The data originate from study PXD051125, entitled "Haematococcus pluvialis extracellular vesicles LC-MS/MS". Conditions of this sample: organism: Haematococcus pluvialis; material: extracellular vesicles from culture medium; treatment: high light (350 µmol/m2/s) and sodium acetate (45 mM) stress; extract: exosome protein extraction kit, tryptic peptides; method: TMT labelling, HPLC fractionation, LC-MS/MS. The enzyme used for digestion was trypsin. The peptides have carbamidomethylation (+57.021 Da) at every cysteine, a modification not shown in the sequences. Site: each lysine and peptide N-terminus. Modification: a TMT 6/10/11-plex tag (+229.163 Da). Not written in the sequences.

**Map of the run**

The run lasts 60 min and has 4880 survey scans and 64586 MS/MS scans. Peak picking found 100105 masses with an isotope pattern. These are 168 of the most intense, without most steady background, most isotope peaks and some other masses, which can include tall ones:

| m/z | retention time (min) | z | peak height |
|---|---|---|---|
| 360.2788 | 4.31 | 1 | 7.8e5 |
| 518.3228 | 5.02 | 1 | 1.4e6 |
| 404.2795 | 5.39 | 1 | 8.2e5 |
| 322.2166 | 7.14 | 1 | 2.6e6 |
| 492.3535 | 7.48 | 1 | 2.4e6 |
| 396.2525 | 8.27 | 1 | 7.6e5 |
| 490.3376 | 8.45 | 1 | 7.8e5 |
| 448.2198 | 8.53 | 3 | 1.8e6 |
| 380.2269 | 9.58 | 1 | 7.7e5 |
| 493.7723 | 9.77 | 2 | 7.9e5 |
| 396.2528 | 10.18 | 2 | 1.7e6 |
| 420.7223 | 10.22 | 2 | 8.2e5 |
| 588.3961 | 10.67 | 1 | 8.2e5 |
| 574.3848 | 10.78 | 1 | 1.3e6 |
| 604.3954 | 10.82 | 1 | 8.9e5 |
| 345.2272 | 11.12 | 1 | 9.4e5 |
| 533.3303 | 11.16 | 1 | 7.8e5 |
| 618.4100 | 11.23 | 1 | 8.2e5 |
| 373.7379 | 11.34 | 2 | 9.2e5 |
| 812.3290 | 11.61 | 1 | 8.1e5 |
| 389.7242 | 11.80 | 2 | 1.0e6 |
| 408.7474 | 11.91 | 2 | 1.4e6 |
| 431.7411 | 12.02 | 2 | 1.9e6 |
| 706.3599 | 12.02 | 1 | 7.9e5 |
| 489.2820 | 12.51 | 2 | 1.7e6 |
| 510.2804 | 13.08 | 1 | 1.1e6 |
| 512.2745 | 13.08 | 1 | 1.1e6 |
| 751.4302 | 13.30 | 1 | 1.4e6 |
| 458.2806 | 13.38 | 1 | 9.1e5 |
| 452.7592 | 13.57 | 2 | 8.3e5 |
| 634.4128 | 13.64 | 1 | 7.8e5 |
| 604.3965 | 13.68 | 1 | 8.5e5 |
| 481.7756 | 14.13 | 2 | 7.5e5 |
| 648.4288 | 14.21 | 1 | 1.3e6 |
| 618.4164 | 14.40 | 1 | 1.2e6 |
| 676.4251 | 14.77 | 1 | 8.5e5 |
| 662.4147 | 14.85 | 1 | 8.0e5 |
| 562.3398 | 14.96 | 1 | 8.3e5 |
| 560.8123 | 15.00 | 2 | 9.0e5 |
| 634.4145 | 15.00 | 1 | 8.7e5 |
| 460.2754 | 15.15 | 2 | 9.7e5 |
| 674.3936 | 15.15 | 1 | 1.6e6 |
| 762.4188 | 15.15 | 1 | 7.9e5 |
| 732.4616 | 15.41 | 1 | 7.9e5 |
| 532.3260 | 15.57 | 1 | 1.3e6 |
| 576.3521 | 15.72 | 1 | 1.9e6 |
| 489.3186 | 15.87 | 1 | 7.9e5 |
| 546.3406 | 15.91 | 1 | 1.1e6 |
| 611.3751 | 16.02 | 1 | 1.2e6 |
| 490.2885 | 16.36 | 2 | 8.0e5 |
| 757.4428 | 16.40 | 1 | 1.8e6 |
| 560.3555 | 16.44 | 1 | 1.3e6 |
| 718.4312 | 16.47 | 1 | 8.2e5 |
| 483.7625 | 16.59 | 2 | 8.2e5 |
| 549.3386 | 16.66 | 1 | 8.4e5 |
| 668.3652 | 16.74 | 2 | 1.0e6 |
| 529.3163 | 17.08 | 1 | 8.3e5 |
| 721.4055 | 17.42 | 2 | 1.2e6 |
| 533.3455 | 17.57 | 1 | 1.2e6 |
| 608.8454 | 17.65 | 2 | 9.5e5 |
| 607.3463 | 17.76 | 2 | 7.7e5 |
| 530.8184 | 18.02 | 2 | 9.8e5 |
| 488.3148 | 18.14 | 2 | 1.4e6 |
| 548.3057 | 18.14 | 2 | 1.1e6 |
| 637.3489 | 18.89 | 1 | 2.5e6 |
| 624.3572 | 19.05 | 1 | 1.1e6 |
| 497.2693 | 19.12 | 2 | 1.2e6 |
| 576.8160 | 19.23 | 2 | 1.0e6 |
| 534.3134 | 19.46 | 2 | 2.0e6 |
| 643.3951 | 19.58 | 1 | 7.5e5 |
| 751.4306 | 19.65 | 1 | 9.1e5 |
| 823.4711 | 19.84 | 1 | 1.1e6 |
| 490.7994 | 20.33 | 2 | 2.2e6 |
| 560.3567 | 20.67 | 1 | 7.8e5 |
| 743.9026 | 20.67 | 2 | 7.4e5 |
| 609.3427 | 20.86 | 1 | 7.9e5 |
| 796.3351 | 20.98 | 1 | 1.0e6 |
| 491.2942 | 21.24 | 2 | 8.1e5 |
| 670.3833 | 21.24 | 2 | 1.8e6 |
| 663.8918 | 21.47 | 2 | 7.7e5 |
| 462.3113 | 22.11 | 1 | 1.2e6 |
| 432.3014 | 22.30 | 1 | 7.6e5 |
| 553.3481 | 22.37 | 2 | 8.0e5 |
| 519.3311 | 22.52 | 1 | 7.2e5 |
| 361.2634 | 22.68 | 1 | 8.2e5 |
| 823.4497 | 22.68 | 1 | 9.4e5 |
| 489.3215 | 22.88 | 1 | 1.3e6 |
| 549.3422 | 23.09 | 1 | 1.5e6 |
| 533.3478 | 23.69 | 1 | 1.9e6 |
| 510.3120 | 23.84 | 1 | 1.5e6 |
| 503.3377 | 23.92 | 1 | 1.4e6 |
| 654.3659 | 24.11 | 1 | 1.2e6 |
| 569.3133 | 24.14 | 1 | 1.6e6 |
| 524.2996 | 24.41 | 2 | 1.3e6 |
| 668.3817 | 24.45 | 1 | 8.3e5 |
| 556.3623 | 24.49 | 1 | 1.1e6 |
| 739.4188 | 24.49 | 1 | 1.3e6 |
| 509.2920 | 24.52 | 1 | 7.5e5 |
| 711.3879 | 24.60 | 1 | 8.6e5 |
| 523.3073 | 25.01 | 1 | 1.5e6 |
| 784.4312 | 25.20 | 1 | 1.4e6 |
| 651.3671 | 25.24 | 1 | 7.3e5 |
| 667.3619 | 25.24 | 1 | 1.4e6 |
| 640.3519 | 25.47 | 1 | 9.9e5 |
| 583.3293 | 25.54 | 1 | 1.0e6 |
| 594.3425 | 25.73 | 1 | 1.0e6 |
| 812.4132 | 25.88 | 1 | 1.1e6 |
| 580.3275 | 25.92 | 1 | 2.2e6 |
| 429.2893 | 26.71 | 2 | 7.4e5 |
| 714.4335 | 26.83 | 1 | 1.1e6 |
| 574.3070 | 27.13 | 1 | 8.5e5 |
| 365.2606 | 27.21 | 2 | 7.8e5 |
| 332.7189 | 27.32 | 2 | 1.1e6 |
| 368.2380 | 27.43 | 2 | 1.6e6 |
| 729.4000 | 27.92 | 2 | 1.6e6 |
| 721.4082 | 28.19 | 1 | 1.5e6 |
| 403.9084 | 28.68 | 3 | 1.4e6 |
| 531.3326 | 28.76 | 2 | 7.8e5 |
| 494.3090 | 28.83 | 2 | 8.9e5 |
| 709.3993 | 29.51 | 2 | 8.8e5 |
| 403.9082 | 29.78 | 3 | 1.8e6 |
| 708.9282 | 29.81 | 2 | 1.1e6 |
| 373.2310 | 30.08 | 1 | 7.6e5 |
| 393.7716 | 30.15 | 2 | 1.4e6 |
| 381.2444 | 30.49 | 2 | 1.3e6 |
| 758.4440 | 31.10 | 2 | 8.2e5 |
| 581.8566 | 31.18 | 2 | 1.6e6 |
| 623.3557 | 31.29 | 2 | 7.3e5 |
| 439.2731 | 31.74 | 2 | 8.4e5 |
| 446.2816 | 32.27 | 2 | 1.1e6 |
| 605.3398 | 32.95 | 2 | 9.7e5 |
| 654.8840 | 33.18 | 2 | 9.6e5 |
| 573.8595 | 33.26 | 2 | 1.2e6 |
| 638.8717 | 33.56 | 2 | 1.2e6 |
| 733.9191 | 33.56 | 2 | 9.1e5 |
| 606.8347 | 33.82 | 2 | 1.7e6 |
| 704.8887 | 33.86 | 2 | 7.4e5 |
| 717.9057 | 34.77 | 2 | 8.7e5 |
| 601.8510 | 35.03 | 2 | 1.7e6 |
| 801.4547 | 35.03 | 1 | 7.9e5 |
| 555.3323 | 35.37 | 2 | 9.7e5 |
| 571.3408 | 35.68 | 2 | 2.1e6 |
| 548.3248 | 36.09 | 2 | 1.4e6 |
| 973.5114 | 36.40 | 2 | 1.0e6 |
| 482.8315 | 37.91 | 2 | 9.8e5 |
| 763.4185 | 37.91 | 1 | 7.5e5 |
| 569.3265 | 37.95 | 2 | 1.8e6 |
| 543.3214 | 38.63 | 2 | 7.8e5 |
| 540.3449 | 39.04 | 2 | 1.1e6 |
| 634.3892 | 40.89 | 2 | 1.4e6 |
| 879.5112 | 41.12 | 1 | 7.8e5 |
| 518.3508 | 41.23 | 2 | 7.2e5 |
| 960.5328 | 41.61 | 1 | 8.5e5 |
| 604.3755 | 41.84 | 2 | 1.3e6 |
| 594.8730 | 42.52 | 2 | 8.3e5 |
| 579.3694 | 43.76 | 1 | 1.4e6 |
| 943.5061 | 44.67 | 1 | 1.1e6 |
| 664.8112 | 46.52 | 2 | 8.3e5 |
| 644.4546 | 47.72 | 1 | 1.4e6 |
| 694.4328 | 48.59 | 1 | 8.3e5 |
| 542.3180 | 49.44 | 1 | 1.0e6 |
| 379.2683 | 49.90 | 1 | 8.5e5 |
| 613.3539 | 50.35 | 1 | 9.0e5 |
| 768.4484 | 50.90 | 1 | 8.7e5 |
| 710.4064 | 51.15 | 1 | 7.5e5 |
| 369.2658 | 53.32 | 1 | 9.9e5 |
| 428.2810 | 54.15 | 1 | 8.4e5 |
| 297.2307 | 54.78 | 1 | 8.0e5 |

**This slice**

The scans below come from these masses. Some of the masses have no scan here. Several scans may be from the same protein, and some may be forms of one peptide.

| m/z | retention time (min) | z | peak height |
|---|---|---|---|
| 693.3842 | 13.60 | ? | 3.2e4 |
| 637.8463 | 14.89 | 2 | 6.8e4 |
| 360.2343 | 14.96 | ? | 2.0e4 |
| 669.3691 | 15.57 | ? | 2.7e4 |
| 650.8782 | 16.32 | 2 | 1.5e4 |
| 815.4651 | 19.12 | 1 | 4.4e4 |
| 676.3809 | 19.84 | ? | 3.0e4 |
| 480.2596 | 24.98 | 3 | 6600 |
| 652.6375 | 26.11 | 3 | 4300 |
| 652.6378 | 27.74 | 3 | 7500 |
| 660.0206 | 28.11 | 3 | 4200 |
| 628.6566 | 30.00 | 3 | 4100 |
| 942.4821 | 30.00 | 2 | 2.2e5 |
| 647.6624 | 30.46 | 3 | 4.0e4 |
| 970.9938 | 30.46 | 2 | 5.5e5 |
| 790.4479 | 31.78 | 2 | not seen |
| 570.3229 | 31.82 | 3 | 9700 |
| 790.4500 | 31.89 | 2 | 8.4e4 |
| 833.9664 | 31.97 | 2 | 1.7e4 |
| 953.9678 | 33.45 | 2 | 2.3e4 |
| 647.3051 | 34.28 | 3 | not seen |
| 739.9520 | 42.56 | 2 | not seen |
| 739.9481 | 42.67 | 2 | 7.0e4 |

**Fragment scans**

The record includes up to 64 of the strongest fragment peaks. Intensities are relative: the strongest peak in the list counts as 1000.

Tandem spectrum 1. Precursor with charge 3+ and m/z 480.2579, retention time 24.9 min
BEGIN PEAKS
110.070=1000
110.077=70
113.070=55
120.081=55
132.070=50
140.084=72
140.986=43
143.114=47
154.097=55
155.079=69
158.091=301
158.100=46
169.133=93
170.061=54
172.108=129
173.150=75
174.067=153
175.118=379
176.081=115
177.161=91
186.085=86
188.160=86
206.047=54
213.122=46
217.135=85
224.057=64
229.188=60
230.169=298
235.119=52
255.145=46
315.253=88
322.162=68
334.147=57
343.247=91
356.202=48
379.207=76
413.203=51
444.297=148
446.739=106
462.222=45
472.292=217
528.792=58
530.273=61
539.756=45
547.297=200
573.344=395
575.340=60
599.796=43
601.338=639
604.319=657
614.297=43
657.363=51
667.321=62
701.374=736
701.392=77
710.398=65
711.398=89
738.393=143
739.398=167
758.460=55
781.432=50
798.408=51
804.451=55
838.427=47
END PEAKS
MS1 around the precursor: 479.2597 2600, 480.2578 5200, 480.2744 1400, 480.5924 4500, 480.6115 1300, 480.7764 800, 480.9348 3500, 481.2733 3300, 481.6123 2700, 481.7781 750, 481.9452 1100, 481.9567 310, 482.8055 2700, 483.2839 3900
Rank 1: LEEHPGQLMR (confidence 0.98)
Source protein: Peptidase subunit of mitochondrial ATP-dependent protease hslUV (HaLaN_30042, A0A6A0AGA4, Haematococcus lacustris)
Peak annotations: 175.118 [y1]; 547.297 [y4]; 604.319 [y5]; 701.374 [y6]; 838.427 [y7]; 343.247 [b1]; 472.292 [b2]; 601.338 [b3]; 738.393 [b4]; 446.739 [b6++]; 158.091 [y1-NH3]; 530.273 [y4-NH3]; 539.756 [y9-H2O++]; 315.253 [a1]; 444.297 [a2]; 573.344 [a3]; 710.398 [a4]; 155.079 [int. PG]; 186.085 [int. GQ]; 235.119 [int. HP]; 110.070 [imm. H]; 230.169 [whole tag]

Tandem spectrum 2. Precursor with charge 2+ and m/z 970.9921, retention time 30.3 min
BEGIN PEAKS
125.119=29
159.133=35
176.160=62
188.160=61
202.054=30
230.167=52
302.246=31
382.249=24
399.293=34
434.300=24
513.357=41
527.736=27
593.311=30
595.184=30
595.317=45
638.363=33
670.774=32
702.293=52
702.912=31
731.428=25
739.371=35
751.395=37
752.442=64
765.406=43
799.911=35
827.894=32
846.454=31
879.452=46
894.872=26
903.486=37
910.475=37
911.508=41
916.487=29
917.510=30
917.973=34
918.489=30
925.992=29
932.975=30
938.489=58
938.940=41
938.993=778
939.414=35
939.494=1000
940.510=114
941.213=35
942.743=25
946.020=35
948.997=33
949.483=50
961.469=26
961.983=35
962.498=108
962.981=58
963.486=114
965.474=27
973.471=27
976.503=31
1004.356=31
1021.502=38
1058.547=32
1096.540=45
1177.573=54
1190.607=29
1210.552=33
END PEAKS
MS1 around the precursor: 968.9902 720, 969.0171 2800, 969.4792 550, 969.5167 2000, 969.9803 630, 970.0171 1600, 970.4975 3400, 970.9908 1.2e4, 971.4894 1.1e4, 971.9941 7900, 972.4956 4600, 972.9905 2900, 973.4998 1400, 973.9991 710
Rank 1: GILAM[Oxidation]DESNATCGK (confidence 0.90)
Source protein: fructose-bisphosphate aldolase (HaLaN_32453, A0A6A0AJL3, Haematococcus lacustris)
Peak annotations: 765.406 [y5]; 879.452 [y6]; 1210.552 [y9]; 827.894 [y13++]; 513.357 [b3]; 731.428 [b5]; 846.454 [b6]; 670.774 [y10-NH3++]; 938.993 [precursor-CH4SO++]; 961.983 [precursor-H2O++]; 230.167 [whole tag]; 939.494 [precursor-CH4SO++ M+1]

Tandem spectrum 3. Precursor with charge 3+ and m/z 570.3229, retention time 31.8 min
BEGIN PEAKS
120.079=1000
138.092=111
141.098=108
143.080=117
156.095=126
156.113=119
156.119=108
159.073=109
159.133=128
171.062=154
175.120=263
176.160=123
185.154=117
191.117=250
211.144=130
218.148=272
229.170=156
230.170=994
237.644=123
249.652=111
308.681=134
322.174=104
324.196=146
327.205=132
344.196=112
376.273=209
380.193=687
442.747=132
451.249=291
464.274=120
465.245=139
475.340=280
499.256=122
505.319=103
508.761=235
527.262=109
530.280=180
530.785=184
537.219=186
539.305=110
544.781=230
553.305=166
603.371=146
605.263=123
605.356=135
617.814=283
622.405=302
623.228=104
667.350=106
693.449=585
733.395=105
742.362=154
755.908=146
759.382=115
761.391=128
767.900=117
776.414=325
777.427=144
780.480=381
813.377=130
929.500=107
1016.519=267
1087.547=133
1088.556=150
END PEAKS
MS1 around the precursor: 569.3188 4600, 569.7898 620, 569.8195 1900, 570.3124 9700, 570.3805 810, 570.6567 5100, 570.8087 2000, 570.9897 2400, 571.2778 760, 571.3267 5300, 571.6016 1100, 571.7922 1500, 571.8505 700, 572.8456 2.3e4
Rank 1: EREDAVSAFVK (confidence 0.98)
Source protein: DEAD box RNA helicase CiRH10 (HaLaN_19149, A0A699ZGT1, Haematococcus lacustris)
Peak annotations: 376.273 [y1]; 475.340 [y2]; 622.405 [y3]; 693.449 [y4]; 780.480 [y5]; 759.382 [b4]; 380.193 [b4++]; 929.500 [b6]; 465.245 [b6++]; 1016.519 [b7]; 508.761 [b7++]; 1087.547 [b8]; 617.814 [b9++]; 667.350 [b10++]; 249.652 [b2-NH3++]; 742.362 [b4-NH3]; 120.079 [imm. F]; 230.170 [whole tag]; 1088.556 [b8 M+1]

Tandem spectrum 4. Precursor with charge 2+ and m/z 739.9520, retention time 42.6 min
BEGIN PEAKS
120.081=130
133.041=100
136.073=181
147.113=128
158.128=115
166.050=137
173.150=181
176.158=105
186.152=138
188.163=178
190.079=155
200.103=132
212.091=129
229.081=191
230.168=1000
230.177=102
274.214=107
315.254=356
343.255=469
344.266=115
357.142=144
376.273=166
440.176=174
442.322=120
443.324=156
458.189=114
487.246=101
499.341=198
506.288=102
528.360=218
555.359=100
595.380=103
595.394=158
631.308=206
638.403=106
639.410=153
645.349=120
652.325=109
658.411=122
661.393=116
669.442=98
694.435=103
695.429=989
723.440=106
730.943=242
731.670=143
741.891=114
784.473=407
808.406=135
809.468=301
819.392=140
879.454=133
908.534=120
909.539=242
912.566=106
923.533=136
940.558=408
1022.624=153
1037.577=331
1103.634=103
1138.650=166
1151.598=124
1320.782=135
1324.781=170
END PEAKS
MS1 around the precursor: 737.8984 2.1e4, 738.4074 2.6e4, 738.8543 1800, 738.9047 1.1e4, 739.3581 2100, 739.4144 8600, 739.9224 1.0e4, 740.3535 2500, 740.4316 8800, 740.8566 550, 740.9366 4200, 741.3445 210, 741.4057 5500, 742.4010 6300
Rank 1: LVGGLDGVYK (confidence 0.99)
Source protein: Uncharacterized protein (HaLaN_16587, A0A699ZAC8, Haematococcus lacustris)
Peak annotations: 376.273 [y1]; 638.403 [y3]; 695.429 [y4]; 923.533 [y6]; 1037.577 [y8]; 343.255 [b1]; 442.322 [b2]; 499.341 [b3]; 669.442 [b5]; 784.473 [b6]; 940.558 [b8]; 1103.634 [b9]; 315.254 [a1]; 912.566 [a8]; 730.943 [precursor-H2O++]; 136.073 [imm. Y]; 230.168 [whole tag]

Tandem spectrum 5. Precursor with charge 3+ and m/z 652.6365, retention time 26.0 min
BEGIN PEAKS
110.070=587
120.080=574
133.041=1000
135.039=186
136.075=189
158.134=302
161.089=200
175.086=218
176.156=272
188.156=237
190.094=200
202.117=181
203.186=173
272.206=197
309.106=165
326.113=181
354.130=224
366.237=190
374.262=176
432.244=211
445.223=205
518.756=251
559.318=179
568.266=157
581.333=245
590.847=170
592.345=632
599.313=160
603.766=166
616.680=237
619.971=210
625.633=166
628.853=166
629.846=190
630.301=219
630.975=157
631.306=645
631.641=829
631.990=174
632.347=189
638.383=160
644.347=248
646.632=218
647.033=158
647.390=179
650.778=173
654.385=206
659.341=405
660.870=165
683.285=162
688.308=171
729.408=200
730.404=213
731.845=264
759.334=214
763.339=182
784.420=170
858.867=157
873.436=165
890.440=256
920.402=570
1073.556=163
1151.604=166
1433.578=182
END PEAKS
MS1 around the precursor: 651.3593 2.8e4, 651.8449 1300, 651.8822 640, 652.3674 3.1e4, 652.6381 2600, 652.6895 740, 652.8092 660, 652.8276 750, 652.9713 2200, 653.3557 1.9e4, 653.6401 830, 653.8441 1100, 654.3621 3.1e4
Rank 1: AMPEM[Oxidation]DFCHSEK (confidence 0.40)
Source protein: Ferritin (HaLaN_13617, A0A699Z3B0, Haematococcus lacustris), if the peptide is right
Peak annotations: 592.345 [y3]; 729.408 [y4]; 445.223 [y5++]; 518.756 [y6++]; 432.244 [b2]; 920.402 [b6]; 1433.578 [b10-H2O]; 631.306 [precursor-CH4SO+++]; 646.632 [precursor-H2O+++]; 110.070 [imm. H]; 120.080 [imm. F]; 133.041 [imm. C(cam)]; 631.641 [precursor-CH4SO+++ M+1]

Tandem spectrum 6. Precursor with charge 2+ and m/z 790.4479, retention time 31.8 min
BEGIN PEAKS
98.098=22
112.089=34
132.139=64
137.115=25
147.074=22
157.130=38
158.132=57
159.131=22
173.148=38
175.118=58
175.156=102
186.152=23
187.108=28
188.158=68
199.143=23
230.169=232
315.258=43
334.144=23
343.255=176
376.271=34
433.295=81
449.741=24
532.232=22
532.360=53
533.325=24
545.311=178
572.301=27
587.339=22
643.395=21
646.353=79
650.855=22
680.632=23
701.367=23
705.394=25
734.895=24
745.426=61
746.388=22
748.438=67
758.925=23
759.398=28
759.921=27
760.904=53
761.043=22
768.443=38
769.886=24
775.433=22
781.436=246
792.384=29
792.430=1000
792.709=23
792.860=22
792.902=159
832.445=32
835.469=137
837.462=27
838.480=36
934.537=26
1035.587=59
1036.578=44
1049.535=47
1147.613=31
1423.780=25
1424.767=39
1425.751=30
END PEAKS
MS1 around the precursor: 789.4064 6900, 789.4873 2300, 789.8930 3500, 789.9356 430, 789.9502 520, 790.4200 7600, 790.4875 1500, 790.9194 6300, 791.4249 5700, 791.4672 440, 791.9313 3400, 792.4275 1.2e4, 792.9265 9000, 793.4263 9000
Rank 1: LSDTVSSEVGK (confidence 0.99)
Source protein: DUF92 domain-containing protein (HaLaN_09009, A0A699Z0V3, Haematococcus lacustris)
Peak annotations: 376.271 [y1]; 433.295 [y2]; 532.360 [y3]; 748.438 [y5]; 835.469 [y6]; 934.537 [y7]; 1035.587 [y8]; 343.255 [b1]; 545.311 [b3]; 646.353 [b4]; 745.426 [b5]; 1147.613 [b9]; 643.395 [y4-H2O]; 315.258 [a1]; 781.436 [precursor-H2O++]; 230.169 [whole tag]

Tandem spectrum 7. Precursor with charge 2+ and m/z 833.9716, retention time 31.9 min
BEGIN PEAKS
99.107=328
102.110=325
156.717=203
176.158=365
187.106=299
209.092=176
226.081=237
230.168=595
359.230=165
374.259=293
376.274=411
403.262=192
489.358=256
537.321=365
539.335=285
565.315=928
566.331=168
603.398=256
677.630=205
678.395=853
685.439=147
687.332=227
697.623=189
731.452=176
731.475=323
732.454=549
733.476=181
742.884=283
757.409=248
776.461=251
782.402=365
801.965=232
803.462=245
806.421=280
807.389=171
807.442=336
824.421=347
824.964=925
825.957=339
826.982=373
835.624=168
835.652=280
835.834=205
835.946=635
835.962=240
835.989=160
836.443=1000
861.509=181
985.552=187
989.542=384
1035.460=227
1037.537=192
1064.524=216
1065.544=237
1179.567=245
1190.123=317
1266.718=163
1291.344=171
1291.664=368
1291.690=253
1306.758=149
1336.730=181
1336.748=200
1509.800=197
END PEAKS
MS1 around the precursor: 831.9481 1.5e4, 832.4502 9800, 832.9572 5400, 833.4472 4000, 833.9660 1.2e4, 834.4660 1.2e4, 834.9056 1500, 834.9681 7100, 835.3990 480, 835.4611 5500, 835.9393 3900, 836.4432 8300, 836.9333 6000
Rank 1: TAYIEEQNIK (confidence 0.99)
Source protein: Septin-type G domain-containing protein (HaLaN_07646, A0A699YYE1, Haematococcus lacustris)
Peak annotations: 376.274 [y1]; 489.358 [y2]; 603.398 [y3]; 731.452 [y4]; 989.542 [y6]; 1336.730 [y9]; 565.315 [b3]; 678.395 [b4]; 807.442 [b5]; 1291.664 [b9]; 374.259 [a2]; 537.321 [a3]; 824.964 [precursor-H2O++]; 230.168 [whole tag]

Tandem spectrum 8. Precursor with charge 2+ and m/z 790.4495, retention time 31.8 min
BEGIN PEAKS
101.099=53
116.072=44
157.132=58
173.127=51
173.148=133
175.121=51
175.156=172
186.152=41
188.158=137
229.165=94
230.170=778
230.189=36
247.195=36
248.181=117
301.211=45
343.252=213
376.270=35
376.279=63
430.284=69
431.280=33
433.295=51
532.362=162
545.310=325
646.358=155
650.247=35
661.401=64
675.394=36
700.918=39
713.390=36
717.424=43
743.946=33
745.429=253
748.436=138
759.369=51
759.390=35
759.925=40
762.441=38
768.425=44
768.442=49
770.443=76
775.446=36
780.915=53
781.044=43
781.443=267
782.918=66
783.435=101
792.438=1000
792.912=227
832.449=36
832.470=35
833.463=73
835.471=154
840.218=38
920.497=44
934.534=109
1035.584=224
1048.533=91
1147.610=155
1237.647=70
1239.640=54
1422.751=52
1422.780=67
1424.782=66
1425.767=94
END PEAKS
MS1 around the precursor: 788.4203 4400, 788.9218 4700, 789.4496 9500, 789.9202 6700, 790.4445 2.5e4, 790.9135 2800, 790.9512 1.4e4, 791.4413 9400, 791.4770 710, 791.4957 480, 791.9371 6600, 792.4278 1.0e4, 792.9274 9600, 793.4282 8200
Same precursor as scan 6 and at about the same time. Shared peaks include scan 6's b9, y1, y2, y3, y5, y6, y7 and y8.
Rank 1: LSDTVSSEVGK (confidence 0.99)
Source protein: DUF92 domain-containing protein (HaLaN_09009, A0A699Z0V3, Haematococcus lacustris)
Peak annotations: 376.279 [y1]; 433.295 [y2]; 532.362 [y3]; 661.401 [y4]; 748.436 [y5]; 835.471 [y6]; 934.534 [y7]; 1035.584 [y8]; 1237.647 [y10]; 343.252 [b1]; 430.284 [b2]; 545.310 [b3]; 646.358 [b4]; 745.429 [b5]; 1048.533 [b8]; 1147.610 [b9]; 781.443 [precursor-H2O++]; 230.170 [whole tag]

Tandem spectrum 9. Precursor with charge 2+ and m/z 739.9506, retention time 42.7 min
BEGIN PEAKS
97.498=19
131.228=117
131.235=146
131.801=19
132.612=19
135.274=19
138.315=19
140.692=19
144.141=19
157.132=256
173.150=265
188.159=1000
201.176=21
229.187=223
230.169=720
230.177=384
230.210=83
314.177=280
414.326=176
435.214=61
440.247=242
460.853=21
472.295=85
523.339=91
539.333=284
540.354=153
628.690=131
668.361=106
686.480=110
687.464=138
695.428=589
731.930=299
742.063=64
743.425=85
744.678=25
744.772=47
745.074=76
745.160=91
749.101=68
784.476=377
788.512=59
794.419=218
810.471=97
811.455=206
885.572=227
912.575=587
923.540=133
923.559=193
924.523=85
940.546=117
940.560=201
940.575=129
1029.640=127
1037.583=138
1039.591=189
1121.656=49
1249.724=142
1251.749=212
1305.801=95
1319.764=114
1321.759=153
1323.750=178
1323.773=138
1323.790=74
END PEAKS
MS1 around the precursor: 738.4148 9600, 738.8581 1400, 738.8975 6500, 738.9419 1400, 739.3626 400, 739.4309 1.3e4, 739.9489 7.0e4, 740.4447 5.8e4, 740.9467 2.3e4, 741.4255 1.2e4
The same precursor as scan 4 and at about the same time. Recurring here: that scan's b6, b8, y4, y6 and y8.
Rank 1: LVGGLDGVYK (confidence 0.98)
Source protein: Uncharacterized protein (HaLaN_16587, A0A699ZAC8, Haematococcus lacustris)
Peak annotations: 539.333 [y2]; 695.428 [y4]; 923.540 [y6]; 1037.583 [y8]; 784.476 [b6]; 940.560 [b8]; 414.326 [a2]; 912.575 [a8]; 230.169 [whole tag]

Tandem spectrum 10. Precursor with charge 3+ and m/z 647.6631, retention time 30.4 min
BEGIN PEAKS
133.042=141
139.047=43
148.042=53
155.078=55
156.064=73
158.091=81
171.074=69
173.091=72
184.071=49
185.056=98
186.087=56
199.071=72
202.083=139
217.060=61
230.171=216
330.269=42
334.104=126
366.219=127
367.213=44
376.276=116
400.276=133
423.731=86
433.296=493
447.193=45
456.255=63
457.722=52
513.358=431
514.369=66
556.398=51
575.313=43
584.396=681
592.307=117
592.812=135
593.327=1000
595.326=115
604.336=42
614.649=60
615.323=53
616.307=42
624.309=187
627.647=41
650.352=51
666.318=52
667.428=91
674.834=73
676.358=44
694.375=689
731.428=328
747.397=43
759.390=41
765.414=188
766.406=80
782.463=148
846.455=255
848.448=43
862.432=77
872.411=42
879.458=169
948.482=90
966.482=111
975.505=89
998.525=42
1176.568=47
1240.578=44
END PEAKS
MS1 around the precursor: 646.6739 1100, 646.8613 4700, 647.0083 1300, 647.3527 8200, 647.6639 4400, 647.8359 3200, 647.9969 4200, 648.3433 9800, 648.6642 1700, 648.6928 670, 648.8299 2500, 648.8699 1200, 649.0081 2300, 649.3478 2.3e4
The same neutral mass as scan 2, in a different charge state and at about the same time. Recurring here: that scan's b3, b5, b6, y5 and y6.
Rank 1: GILAM[Oxidation]DESNATCGK (confidence 0.99)
Source protein: fructose-bisphosphate aldolase (HaLaN_32453, A0A6A0AJL3, Haematococcus lacustris)
Peak annotations: 376.276 [y1]; 433.296 [y2]; 593.327 [y3]; 694.375 [y4]; 765.414 [y5]; 879.458 [y6]; 966.482 [y7]; 400.276 [b2]; 513.358 [b3]; 584.396 [b4]; 731.428 [b5]; 846.455 [b6]; 975.505 [b7]; 1176.568 [b9]; 575.313 [y3-H2O]; 676.358 [y4-H2O]; 747.397 [y5-H2O]; 862.432 [y6-NH3]; 948.482 [y7-H2O]; 667.428 [b5-CH4SO]; 782.463 [b6-CH4SO]; 556.398 [a4]; 158.091 [int. NA-CO]; 173.091 [int. AT]; 184.071 [int. SN-H2O]; 186.087 [int. NA]; 202.083 [int. SN]; 334.104 [int. AM[Oxidation]D]; 447.193 [int. LAM[Oxidation]D]; 133.042 [imm. C(cam)]; 230.171 [whole tag]

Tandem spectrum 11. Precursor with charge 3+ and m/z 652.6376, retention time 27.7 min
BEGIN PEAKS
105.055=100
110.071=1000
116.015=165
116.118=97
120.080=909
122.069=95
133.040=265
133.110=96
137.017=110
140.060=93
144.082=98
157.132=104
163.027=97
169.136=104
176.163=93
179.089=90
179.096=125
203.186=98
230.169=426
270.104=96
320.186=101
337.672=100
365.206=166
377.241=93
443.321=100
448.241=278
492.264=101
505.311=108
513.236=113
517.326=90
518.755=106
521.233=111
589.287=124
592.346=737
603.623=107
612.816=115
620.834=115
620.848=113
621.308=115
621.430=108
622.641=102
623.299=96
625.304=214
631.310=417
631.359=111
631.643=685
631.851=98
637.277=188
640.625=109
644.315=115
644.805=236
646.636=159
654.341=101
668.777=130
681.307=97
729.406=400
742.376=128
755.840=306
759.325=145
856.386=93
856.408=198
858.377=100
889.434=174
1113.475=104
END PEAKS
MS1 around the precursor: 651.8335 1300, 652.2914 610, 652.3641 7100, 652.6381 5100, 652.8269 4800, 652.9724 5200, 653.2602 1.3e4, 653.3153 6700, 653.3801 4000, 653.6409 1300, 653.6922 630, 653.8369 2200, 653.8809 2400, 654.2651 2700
Rank 1: AM[Oxidation]PEMDFCHSEK (confidence 0.99)
Source protein: Ferritin (HaLaN_13617, A0A699Z3B0, Haematococcus lacustris)
Peak annotations: 505.311 [y2]; 592.346 [y3]; 729.406 [y4]; 365.206 [y4++]; 889.434 [y5]; 518.755 [y6++]; 448.241 [b2]; 856.408 [b6-CH4SO]; 646.636 [precursor-H2O+++]; 110.071 [imm. H]; 120.080 [imm. F]; 230.169 [whole tag]

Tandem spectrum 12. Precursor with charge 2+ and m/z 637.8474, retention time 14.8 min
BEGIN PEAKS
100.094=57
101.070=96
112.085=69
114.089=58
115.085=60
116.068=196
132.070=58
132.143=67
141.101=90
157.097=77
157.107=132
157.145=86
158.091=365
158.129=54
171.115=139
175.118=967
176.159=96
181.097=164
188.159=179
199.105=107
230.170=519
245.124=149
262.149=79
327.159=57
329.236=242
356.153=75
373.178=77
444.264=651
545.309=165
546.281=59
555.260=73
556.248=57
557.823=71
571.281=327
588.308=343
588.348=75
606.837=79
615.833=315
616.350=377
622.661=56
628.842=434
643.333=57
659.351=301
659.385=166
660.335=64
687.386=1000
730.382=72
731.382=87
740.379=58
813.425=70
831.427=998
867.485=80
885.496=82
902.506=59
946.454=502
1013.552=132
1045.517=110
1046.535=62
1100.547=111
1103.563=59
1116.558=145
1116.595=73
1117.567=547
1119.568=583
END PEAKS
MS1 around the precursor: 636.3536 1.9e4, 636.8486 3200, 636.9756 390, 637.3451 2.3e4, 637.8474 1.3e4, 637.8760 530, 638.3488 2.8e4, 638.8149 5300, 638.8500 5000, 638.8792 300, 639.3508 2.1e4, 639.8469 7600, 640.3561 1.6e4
Rank 1: VDTAAPTQSR (confidence 0.99)
Source protein: Transmembrane protein (HaLaN_04152, A0A699YQP2, Haematococcus lacustris)
Peak annotations: 175.118 [y1]; 262.149 [y2]; 588.308 [y5]; 659.351 [y6]; 730.382 [y7]; 831.427 [y8]; 946.454 [y9]; 329.236 [b1]; 444.264 [b2]; 545.309 [b3]; 616.350 [b4]; 687.386 [b5]; 885.496 [b7]; 1013.552 [b8]; 157.107 [y1-H2O]; 158.091 [y1-NH3]; 245.124 [y2-NH3]; 373.178 [y3-NH3]; 571.281 [y5-NH3]; 813.425 [y8-H2O]; 867.485 [b7-H2O]; 659.385 [a5]; 628.842 [precursor-H2O++]; 181.097 [int. PT-H2O]; 199.105 [int. PT]; 101.070 [imm. Q]; 230.170 [whole tag]

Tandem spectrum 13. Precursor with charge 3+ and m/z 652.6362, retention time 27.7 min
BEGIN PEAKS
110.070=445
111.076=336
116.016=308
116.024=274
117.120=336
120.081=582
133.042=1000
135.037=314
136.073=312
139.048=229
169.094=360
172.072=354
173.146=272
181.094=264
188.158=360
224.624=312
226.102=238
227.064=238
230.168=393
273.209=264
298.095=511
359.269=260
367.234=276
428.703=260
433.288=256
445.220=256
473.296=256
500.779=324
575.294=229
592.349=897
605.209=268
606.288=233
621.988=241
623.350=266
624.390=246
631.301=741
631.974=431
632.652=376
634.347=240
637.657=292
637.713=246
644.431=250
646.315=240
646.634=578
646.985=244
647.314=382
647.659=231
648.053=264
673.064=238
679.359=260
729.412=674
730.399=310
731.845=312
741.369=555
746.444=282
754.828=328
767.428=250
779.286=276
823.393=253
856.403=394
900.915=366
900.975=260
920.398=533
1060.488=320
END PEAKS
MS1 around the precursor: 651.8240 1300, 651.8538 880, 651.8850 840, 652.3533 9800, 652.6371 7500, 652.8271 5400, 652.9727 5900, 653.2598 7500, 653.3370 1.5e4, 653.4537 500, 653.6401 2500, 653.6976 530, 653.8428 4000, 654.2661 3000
Rank 1: AM[Oxidation]PEMDFCHSEK (confidence 0.25)
Source protein: Ferritin (HaLaN_13617, A0A699Z3B0, Haematococcus lacustris), if the peptide is right
Peak annotations: 592.349 [y3]; 729.412 [y4]; 445.220 [y5++]; 754.828 [y10++]; 920.398 [b6]; 741.369 [b5-CH4SO]; 856.403 [b6-CH4SO]; 273.209 [a1]; 631.301 [precursor-CH4SO+++]; 646.634 [precursor-H2O+++]; 110.070 [imm. H]; 120.081 [imm. F]; 133.042 [imm. C(cam)]; 230.168 [whole tag]

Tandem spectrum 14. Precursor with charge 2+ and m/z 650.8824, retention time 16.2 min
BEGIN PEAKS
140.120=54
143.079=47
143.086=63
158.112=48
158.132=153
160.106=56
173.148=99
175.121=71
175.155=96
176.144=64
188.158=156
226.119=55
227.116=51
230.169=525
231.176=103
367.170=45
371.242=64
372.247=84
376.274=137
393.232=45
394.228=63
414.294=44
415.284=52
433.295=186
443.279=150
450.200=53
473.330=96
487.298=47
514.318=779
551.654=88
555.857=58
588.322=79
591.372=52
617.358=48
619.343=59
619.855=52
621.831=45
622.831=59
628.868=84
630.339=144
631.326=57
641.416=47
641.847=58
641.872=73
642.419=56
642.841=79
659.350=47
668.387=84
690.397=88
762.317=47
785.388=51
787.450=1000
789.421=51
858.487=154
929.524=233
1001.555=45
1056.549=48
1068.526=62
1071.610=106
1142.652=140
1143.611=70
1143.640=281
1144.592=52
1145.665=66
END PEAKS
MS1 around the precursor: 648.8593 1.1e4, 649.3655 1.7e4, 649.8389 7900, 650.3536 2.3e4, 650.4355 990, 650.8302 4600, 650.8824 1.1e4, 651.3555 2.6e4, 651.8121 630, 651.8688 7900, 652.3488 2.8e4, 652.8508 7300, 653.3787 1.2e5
Rank 1: AAAAPGAEGK (confidence 0.99)
Source protein: tRNA-binding domain-containing protein (HaLaN_26989, A0A6A0A7J6, Haematococcus lacustris)
Peak annotations: 376.274 [y1]; 433.295 [y2]; 690.397 [y5]; 787.450 [y6]; 394.228 [y6++]; 858.487 [y7]; 929.524 [y8]; 372.247 [b2]; 443.279 [b3]; 514.318 [b4]; 668.387 [b6]; 415.284 [a3]; 641.872 [precursor-H2O++]; 226.119 [int. APG]; 230.169 [whole tag]

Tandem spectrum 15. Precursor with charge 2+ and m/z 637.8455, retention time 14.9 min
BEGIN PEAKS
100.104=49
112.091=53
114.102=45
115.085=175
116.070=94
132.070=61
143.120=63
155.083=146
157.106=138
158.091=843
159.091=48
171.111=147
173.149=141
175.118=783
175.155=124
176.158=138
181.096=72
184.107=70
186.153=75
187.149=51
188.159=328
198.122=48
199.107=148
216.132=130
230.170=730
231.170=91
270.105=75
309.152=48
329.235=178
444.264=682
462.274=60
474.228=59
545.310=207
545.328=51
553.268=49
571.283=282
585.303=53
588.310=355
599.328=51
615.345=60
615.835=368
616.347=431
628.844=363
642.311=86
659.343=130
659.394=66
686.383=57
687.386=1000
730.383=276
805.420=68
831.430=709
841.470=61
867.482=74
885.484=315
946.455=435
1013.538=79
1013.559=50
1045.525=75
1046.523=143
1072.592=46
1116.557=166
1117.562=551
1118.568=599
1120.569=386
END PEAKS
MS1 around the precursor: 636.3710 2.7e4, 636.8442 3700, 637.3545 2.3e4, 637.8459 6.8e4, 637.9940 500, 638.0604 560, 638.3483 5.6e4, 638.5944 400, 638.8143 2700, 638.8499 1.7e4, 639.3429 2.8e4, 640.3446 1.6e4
The same precursor as scan 12 and at about the same time. Recurring here: that scan's b7, b8, y1, y5, y6, y7, y8 and y9.
Rank 1: VDTAAPTQSR (confidence 0.99)
Source protein: Transmembrane protein (HaLaN_04152, A0A699YQP2, Haematococcus lacustris)
Peak annotations: 175.118 [y1]; 588.310 [y5]; 659.343 [y6]; 730.383 [y7]; 831.430 [y8]; 946.455 [y9]; 329.235 [b1]; 444.264 [b2]; 545.310 [b3]; 616.347 [b4]; 687.386 [b5]; 885.484 [b7]; 1013.538 [b8]; 157.106 [y1-H2O]; 158.091 [y1-NH3]; 474.228 [y4-NH3]; 571.283 [y5-NH3]; 642.311 [y6-NH3]; 867.482 [b7-H2O]; 659.394 [a5]; 628.844 [precursor-H2O++]; 171.111 [int. PT-CO]; 181.096 [int. PT-H2O]; 199.107 [int. PT]; 230.170 [whole tag]

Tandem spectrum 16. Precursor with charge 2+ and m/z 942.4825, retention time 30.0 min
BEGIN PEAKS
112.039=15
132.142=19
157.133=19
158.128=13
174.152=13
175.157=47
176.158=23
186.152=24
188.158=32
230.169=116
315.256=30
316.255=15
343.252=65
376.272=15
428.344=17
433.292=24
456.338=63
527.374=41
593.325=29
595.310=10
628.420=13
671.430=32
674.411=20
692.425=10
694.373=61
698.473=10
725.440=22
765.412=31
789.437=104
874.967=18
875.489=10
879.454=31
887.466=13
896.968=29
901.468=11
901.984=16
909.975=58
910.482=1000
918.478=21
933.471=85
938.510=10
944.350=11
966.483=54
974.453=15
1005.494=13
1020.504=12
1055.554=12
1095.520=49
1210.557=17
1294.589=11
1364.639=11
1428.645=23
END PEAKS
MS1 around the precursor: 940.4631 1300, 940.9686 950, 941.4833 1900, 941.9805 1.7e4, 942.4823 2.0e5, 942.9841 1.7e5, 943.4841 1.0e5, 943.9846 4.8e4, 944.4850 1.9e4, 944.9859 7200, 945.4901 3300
Against scan 10, this peptide measures about 57.02 Da lighter. Recurring here: that scan's y1, y2, y3, y4, y5, y6 and y7. Shifted by that mass: that scan's b2 to 343.252 (b1 here), b3 to 456.338 (b2 here), b4 to 527.374 (b3 here), b5 to 674.411 (b4 here), b6 to 789.437 (b5 here).
Rank 1: ILAM[Oxidation]DESNATCGK (confidence 0.99)
Source protein: fructose-bisphosphate aldolase (HaLaN_32453, A0A6A0AJL3, Haematococcus lacustris)
Peak annotations: 376.272 [y1]; 433.292 [y2]; 593.325 [y3]; 694.373 [y4]; 765.412 [y5]; 879.454 [y6]; 966.483 [y7]; 1095.520 [y8]; 1210.557 [y9]; 1428.645 [y11]; 343.252 [b1]; 456.338 [b2]; 527.374 [b3]; 674.411 [b4]; 789.437 [b5]; 918.478 [b6]; 1005.494 [b7]; 725.440 [b5-CH4SO]; 1055.554 [b8-CH4SO]; 315.256 [a1]; 428.344 [a2]; 910.482 [precursor-CH4SO++]; 933.471 [precursor-H2O++]; 230.169 [whole tag]

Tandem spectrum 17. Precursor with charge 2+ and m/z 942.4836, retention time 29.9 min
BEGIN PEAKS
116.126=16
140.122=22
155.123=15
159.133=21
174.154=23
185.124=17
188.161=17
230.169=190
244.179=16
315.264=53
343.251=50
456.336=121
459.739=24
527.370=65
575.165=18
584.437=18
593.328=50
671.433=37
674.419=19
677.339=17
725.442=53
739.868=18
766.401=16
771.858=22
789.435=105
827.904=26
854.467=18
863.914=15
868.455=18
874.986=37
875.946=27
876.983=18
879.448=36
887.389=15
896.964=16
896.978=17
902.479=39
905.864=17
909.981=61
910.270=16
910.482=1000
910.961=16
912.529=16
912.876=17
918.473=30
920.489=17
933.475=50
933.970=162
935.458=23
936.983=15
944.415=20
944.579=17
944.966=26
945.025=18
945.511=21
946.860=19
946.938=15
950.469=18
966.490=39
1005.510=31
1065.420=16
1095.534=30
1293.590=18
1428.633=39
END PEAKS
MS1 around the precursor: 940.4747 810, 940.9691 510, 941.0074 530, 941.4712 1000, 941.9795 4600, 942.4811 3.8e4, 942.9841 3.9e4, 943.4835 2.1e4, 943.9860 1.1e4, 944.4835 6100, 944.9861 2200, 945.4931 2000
Same precursor as scan 16 and at about the same time. Recurring here: scan 16's b5, b6, b7, y3, y6, y7, y8 and y11.
Rank 1: ILAM[Oxidation]DESNATCGK (confidence 0.99)
Source protein: fructose-bisphosphate aldolase (HaLaN_32453, A0A6A0AJL3, Haematococcus lacustris)
Peak annotations: 593.328 [y3]; 879.448 [y6]; 966.490 [y7]; 1095.534 [y8]; 1428.633 [y11]; 343.251 [b1]; 456.336 [b2]; 527.370 [b3]; 674.419 [b4]; 789.435 [b5]; 918.473 [b6]; 1005.510 [b7]; 677.339 [y4-NH3]; 1293.590 [y10-CH4SO]; 725.442 [b5-CH4SO]; 315.264 [a1]; 910.482 [precursor-CH4SO++]; 933.475 [precursor-H2O++]; 933.970 [precursor-NH3++]; 230.169 [whole tag]

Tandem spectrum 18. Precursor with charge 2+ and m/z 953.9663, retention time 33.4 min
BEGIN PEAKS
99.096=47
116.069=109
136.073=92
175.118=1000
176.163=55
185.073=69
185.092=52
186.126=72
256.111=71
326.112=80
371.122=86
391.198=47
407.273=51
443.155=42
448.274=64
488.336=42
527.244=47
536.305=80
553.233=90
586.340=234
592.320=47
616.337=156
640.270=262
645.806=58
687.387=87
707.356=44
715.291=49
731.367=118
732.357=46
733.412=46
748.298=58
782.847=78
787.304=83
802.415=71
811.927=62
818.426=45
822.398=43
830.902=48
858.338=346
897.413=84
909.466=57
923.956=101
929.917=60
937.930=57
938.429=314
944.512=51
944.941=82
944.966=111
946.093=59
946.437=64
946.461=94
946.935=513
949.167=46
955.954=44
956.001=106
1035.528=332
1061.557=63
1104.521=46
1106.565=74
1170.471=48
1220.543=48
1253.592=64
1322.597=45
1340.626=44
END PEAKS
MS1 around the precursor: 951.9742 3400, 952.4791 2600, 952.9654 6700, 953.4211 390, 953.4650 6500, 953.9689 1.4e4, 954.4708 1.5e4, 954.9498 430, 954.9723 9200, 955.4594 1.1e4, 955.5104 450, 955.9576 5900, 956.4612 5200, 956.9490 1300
Rank 1: IQDTPGYGDDLNVDR (confidence 0.99)
Source protein: Septin-type G domain-containing protein (HaLaN_07646, A0A699YYE1, Haematococcus lacustris)
Peak annotations: 175.118 [y1]; 616.337 [y5]; 731.367 [y6]; 1220.543 [y11]; 782.847 [y14++]; 586.340 [b3]; 687.387 [b4]; 1061.557 [b8]; 944.966 [precursor-H2O++]; 136.073 [imm. Y]

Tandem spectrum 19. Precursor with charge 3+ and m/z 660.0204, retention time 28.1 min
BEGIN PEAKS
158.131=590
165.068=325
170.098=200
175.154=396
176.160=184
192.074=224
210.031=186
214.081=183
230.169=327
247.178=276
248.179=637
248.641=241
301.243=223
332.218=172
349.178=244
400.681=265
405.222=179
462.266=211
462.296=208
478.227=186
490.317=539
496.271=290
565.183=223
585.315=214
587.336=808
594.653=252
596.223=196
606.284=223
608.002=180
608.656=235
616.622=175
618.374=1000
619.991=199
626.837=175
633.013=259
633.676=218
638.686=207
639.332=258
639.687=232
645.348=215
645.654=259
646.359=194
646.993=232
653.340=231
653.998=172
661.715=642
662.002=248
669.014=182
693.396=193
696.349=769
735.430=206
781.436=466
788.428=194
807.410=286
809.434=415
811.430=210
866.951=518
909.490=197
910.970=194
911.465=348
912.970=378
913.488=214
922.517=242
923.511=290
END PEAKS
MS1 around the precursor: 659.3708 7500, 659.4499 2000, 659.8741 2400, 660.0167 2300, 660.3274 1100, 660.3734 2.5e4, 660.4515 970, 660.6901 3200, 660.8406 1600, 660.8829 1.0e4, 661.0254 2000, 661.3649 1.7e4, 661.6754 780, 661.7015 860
Rank 1: EHAELLM[Oxidation]QYQNK (confidence 0.99)
Source protein: Ferritin (HaLaN_13617, A0A699Z3B0, Haematococcus lacustris)
Peak annotations: 490.317 [y2]; 618.374 [y3]; 781.436 [y4]; 909.490 [y5]; 585.315 [y7++]; 496.271 [b2]; 248.641 [b2++]; 696.349 [b4]; 809.434 [b5]; 405.222 [b5++]; 922.517 [b6]; 638.686 [precursor-CH4SO+++]; 230.169 [whole tag]

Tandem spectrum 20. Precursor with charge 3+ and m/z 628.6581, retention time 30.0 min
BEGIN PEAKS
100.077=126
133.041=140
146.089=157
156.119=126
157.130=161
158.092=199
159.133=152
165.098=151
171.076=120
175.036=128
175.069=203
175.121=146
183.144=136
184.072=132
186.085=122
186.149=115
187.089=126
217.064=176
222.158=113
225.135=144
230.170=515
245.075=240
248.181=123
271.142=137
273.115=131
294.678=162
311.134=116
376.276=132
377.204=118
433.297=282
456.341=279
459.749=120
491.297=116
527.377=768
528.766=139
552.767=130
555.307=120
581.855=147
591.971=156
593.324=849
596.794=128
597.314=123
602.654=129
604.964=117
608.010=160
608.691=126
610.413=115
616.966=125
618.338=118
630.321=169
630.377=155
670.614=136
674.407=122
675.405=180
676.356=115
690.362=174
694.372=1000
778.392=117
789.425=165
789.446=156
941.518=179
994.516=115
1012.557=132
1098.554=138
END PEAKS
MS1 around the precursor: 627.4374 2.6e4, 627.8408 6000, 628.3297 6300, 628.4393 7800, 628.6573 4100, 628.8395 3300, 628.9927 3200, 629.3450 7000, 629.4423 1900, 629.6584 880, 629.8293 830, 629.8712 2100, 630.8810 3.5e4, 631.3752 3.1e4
Same neutral mass as scan 17, in a different charge state and at about the same time. Shared peaks include that scan's b2, b3, b4, b5 and y3.
Rank 1: ILAM[Oxidation]DESNATCGK (confidence 0.99)
Source protein: fructose-bisphosphate aldolase (HaLaN_32453, A0A6A0AJL3, Haematococcus lacustris)
Peak annotations: 376.276 [y1]; 433.297 [y2]; 593.324 [y3]; 694.372 [y4]; 456.341 [b2]; 527.377 [b3]; 674.407 [b4]; 789.446 [b5]; 676.356 [y4-H2O]; 610.413 [b4-CH4SO]; 941.518 [b7-CH4SO]; 133.041 [imm. C(cam)]; 230.170 [whole tag]

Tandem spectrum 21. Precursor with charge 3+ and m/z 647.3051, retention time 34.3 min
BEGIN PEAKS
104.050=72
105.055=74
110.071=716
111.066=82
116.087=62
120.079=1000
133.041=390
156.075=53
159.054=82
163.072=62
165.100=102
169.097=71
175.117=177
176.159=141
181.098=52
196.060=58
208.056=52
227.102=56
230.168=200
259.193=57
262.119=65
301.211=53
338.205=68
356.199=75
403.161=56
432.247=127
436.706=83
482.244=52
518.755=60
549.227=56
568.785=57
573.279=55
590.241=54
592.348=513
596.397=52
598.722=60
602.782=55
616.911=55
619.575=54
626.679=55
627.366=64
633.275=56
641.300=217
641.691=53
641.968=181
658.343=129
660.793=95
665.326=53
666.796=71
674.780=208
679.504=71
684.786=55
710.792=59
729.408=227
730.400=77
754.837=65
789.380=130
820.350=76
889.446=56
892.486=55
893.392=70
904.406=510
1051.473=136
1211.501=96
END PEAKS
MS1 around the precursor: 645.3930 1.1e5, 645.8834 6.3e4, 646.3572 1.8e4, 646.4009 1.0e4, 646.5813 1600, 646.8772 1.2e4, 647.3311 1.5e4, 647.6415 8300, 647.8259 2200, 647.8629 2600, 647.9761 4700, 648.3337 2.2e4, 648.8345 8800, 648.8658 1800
Relative to scan 11, the neutral mass is about 16.00 Da lighter. The peaks in common include that scan's y3, y4, y5 and y6++. Shifted by that mass: that scan's b2 to 432.247.
Rank 1: AMPEMDFCHSEK (confidence 0.99)
Source protein: Ferritin (HaLaN_13617, A0A699Z3B0, Haematococcus lacustris)
Peak annotations: 592.348 [y3]; 729.408 [y4]; 889.446 [y5]; 518.755 [y6++]; 754.837 [y10++]; 820.350 [y11++]; 301.211 [b1]; 432.247 [b2]; 658.343 [b4]; 789.380 [b5]; 904.406 [b6]; 1051.473 [b7]; 1211.501 [b8]; 674.780 [b9++]; 356.199 [y4-H2O++]; 436.706 [y5-NH3++]; 633.275 [y8-NH3++]; 641.300 [precursor-H2O+++]; 227.102 [int. PE]; 110.071 [imm. H]; 120.079 [imm. F]; 133.041 [imm. C(cam)]; 230.168 [whole tag]

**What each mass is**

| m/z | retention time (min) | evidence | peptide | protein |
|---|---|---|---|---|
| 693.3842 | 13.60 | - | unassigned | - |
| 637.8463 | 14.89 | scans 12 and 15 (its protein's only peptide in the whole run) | VDTAAPTQSR | Transmembrane protein (A0A699YQP2) (rests on one peptide) |
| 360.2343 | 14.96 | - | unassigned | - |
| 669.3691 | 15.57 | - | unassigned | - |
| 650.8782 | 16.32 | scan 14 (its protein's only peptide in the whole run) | AAAAPGAEGK | tRNA-binding domain-containing protein (A0A6A0A7J6) (rests on one peptide) |
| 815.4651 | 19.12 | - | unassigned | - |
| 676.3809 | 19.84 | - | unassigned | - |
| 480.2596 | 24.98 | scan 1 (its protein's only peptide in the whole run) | LEEHPGQLMR | Peptidase subunit of mitochondrial ATP-dependent protease hslUV (A0A6A0AGA4) (rests on one peptide) |
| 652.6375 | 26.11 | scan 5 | AMPEM[Oxidation]DFCHSEK (only a guess) | Ferritin (A0A699Z3B0), if the peptide is right |
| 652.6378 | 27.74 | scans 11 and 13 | AM[Oxidation]PEMDFCHSEK | Ferritin (A0A699Z3B0) |
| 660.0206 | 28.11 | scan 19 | EHAELLM[Oxidation]QYQNK | Ferritin (A0A699Z3B0) |
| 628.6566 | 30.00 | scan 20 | ILAM[Oxidation]DESNATCGK | fructose-bisphosphate aldolase (A0A6A0AJL3) |
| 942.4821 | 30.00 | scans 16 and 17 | ILAM[Oxidation]DESNATCGK | fructose-bisphosphate aldolase (A0A6A0AJL3) |
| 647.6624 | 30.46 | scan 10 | GILAM[Oxidation]DESNATCGK | fructose-bisphosphate aldolase (A0A6A0AJL3) |
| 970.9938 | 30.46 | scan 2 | GILAM[Oxidation]DESNATCGK | fructose-bisphosphate aldolase (A0A6A0AJL3) |
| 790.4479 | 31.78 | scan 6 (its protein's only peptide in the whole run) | LSDTVSSEVGK | DUF92 domain-containing protein (A0A699Z0V3) (rests on one peptide) |
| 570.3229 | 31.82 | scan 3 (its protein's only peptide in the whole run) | EREDAVSAFVK | DEAD box RNA helicase CiRH10 (A0A699ZGT1) (rests on one peptide) |
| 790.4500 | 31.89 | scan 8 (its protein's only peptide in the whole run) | LSDTVSSEVGK | DUF92 domain-containing protein (A0A699Z0V3) (rests on one peptide) |
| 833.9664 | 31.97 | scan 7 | TAYIEEQNIK | Septin-type G domain-containing protein (A0A699YYE1) |
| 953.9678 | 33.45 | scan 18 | IQDTPGYGDDLNVDR | Septin-type G domain-containing protein (A0A699YYE1) |
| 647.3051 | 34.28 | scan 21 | AMPEMDFCHSEK | Ferritin (A0A699Z3B0) |
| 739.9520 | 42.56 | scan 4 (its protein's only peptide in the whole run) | LVGGLDGVYK | Uncharacterized protein (A0A699ZAC8) (rests on one peptide) |
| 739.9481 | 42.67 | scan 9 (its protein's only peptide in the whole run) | LVGGLDGVYK | Uncharacterized protein (A0A699ZAC8) (rests on one peptide) |

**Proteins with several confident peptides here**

- Scans 2, 10, 16, 17 and 20: 2 peptides of fructose-bisphosphate aldolase (HaLaN_32453, A0A6A0AJL3, Haematococcus lacustris). These scans cover residues 46-59 of its 121 residues.
- Scans 7 and 18: 2 peptides of Septin-type G domain-containing protein (HaLaN_07646, A0A699YYE1, Haematococcus lacustris). These scans cover residues 24-38 and 44-53 of its 211 residues.
- Scans 11, 19 and 21: 2 peptides of Ferritin (HaLaN_13617, A0A699Z3B0, Haematococcus lacustris). These scans cover residues 75-86 and 97-108 of its 123 residues. Scans 5 and 13 may belong here too.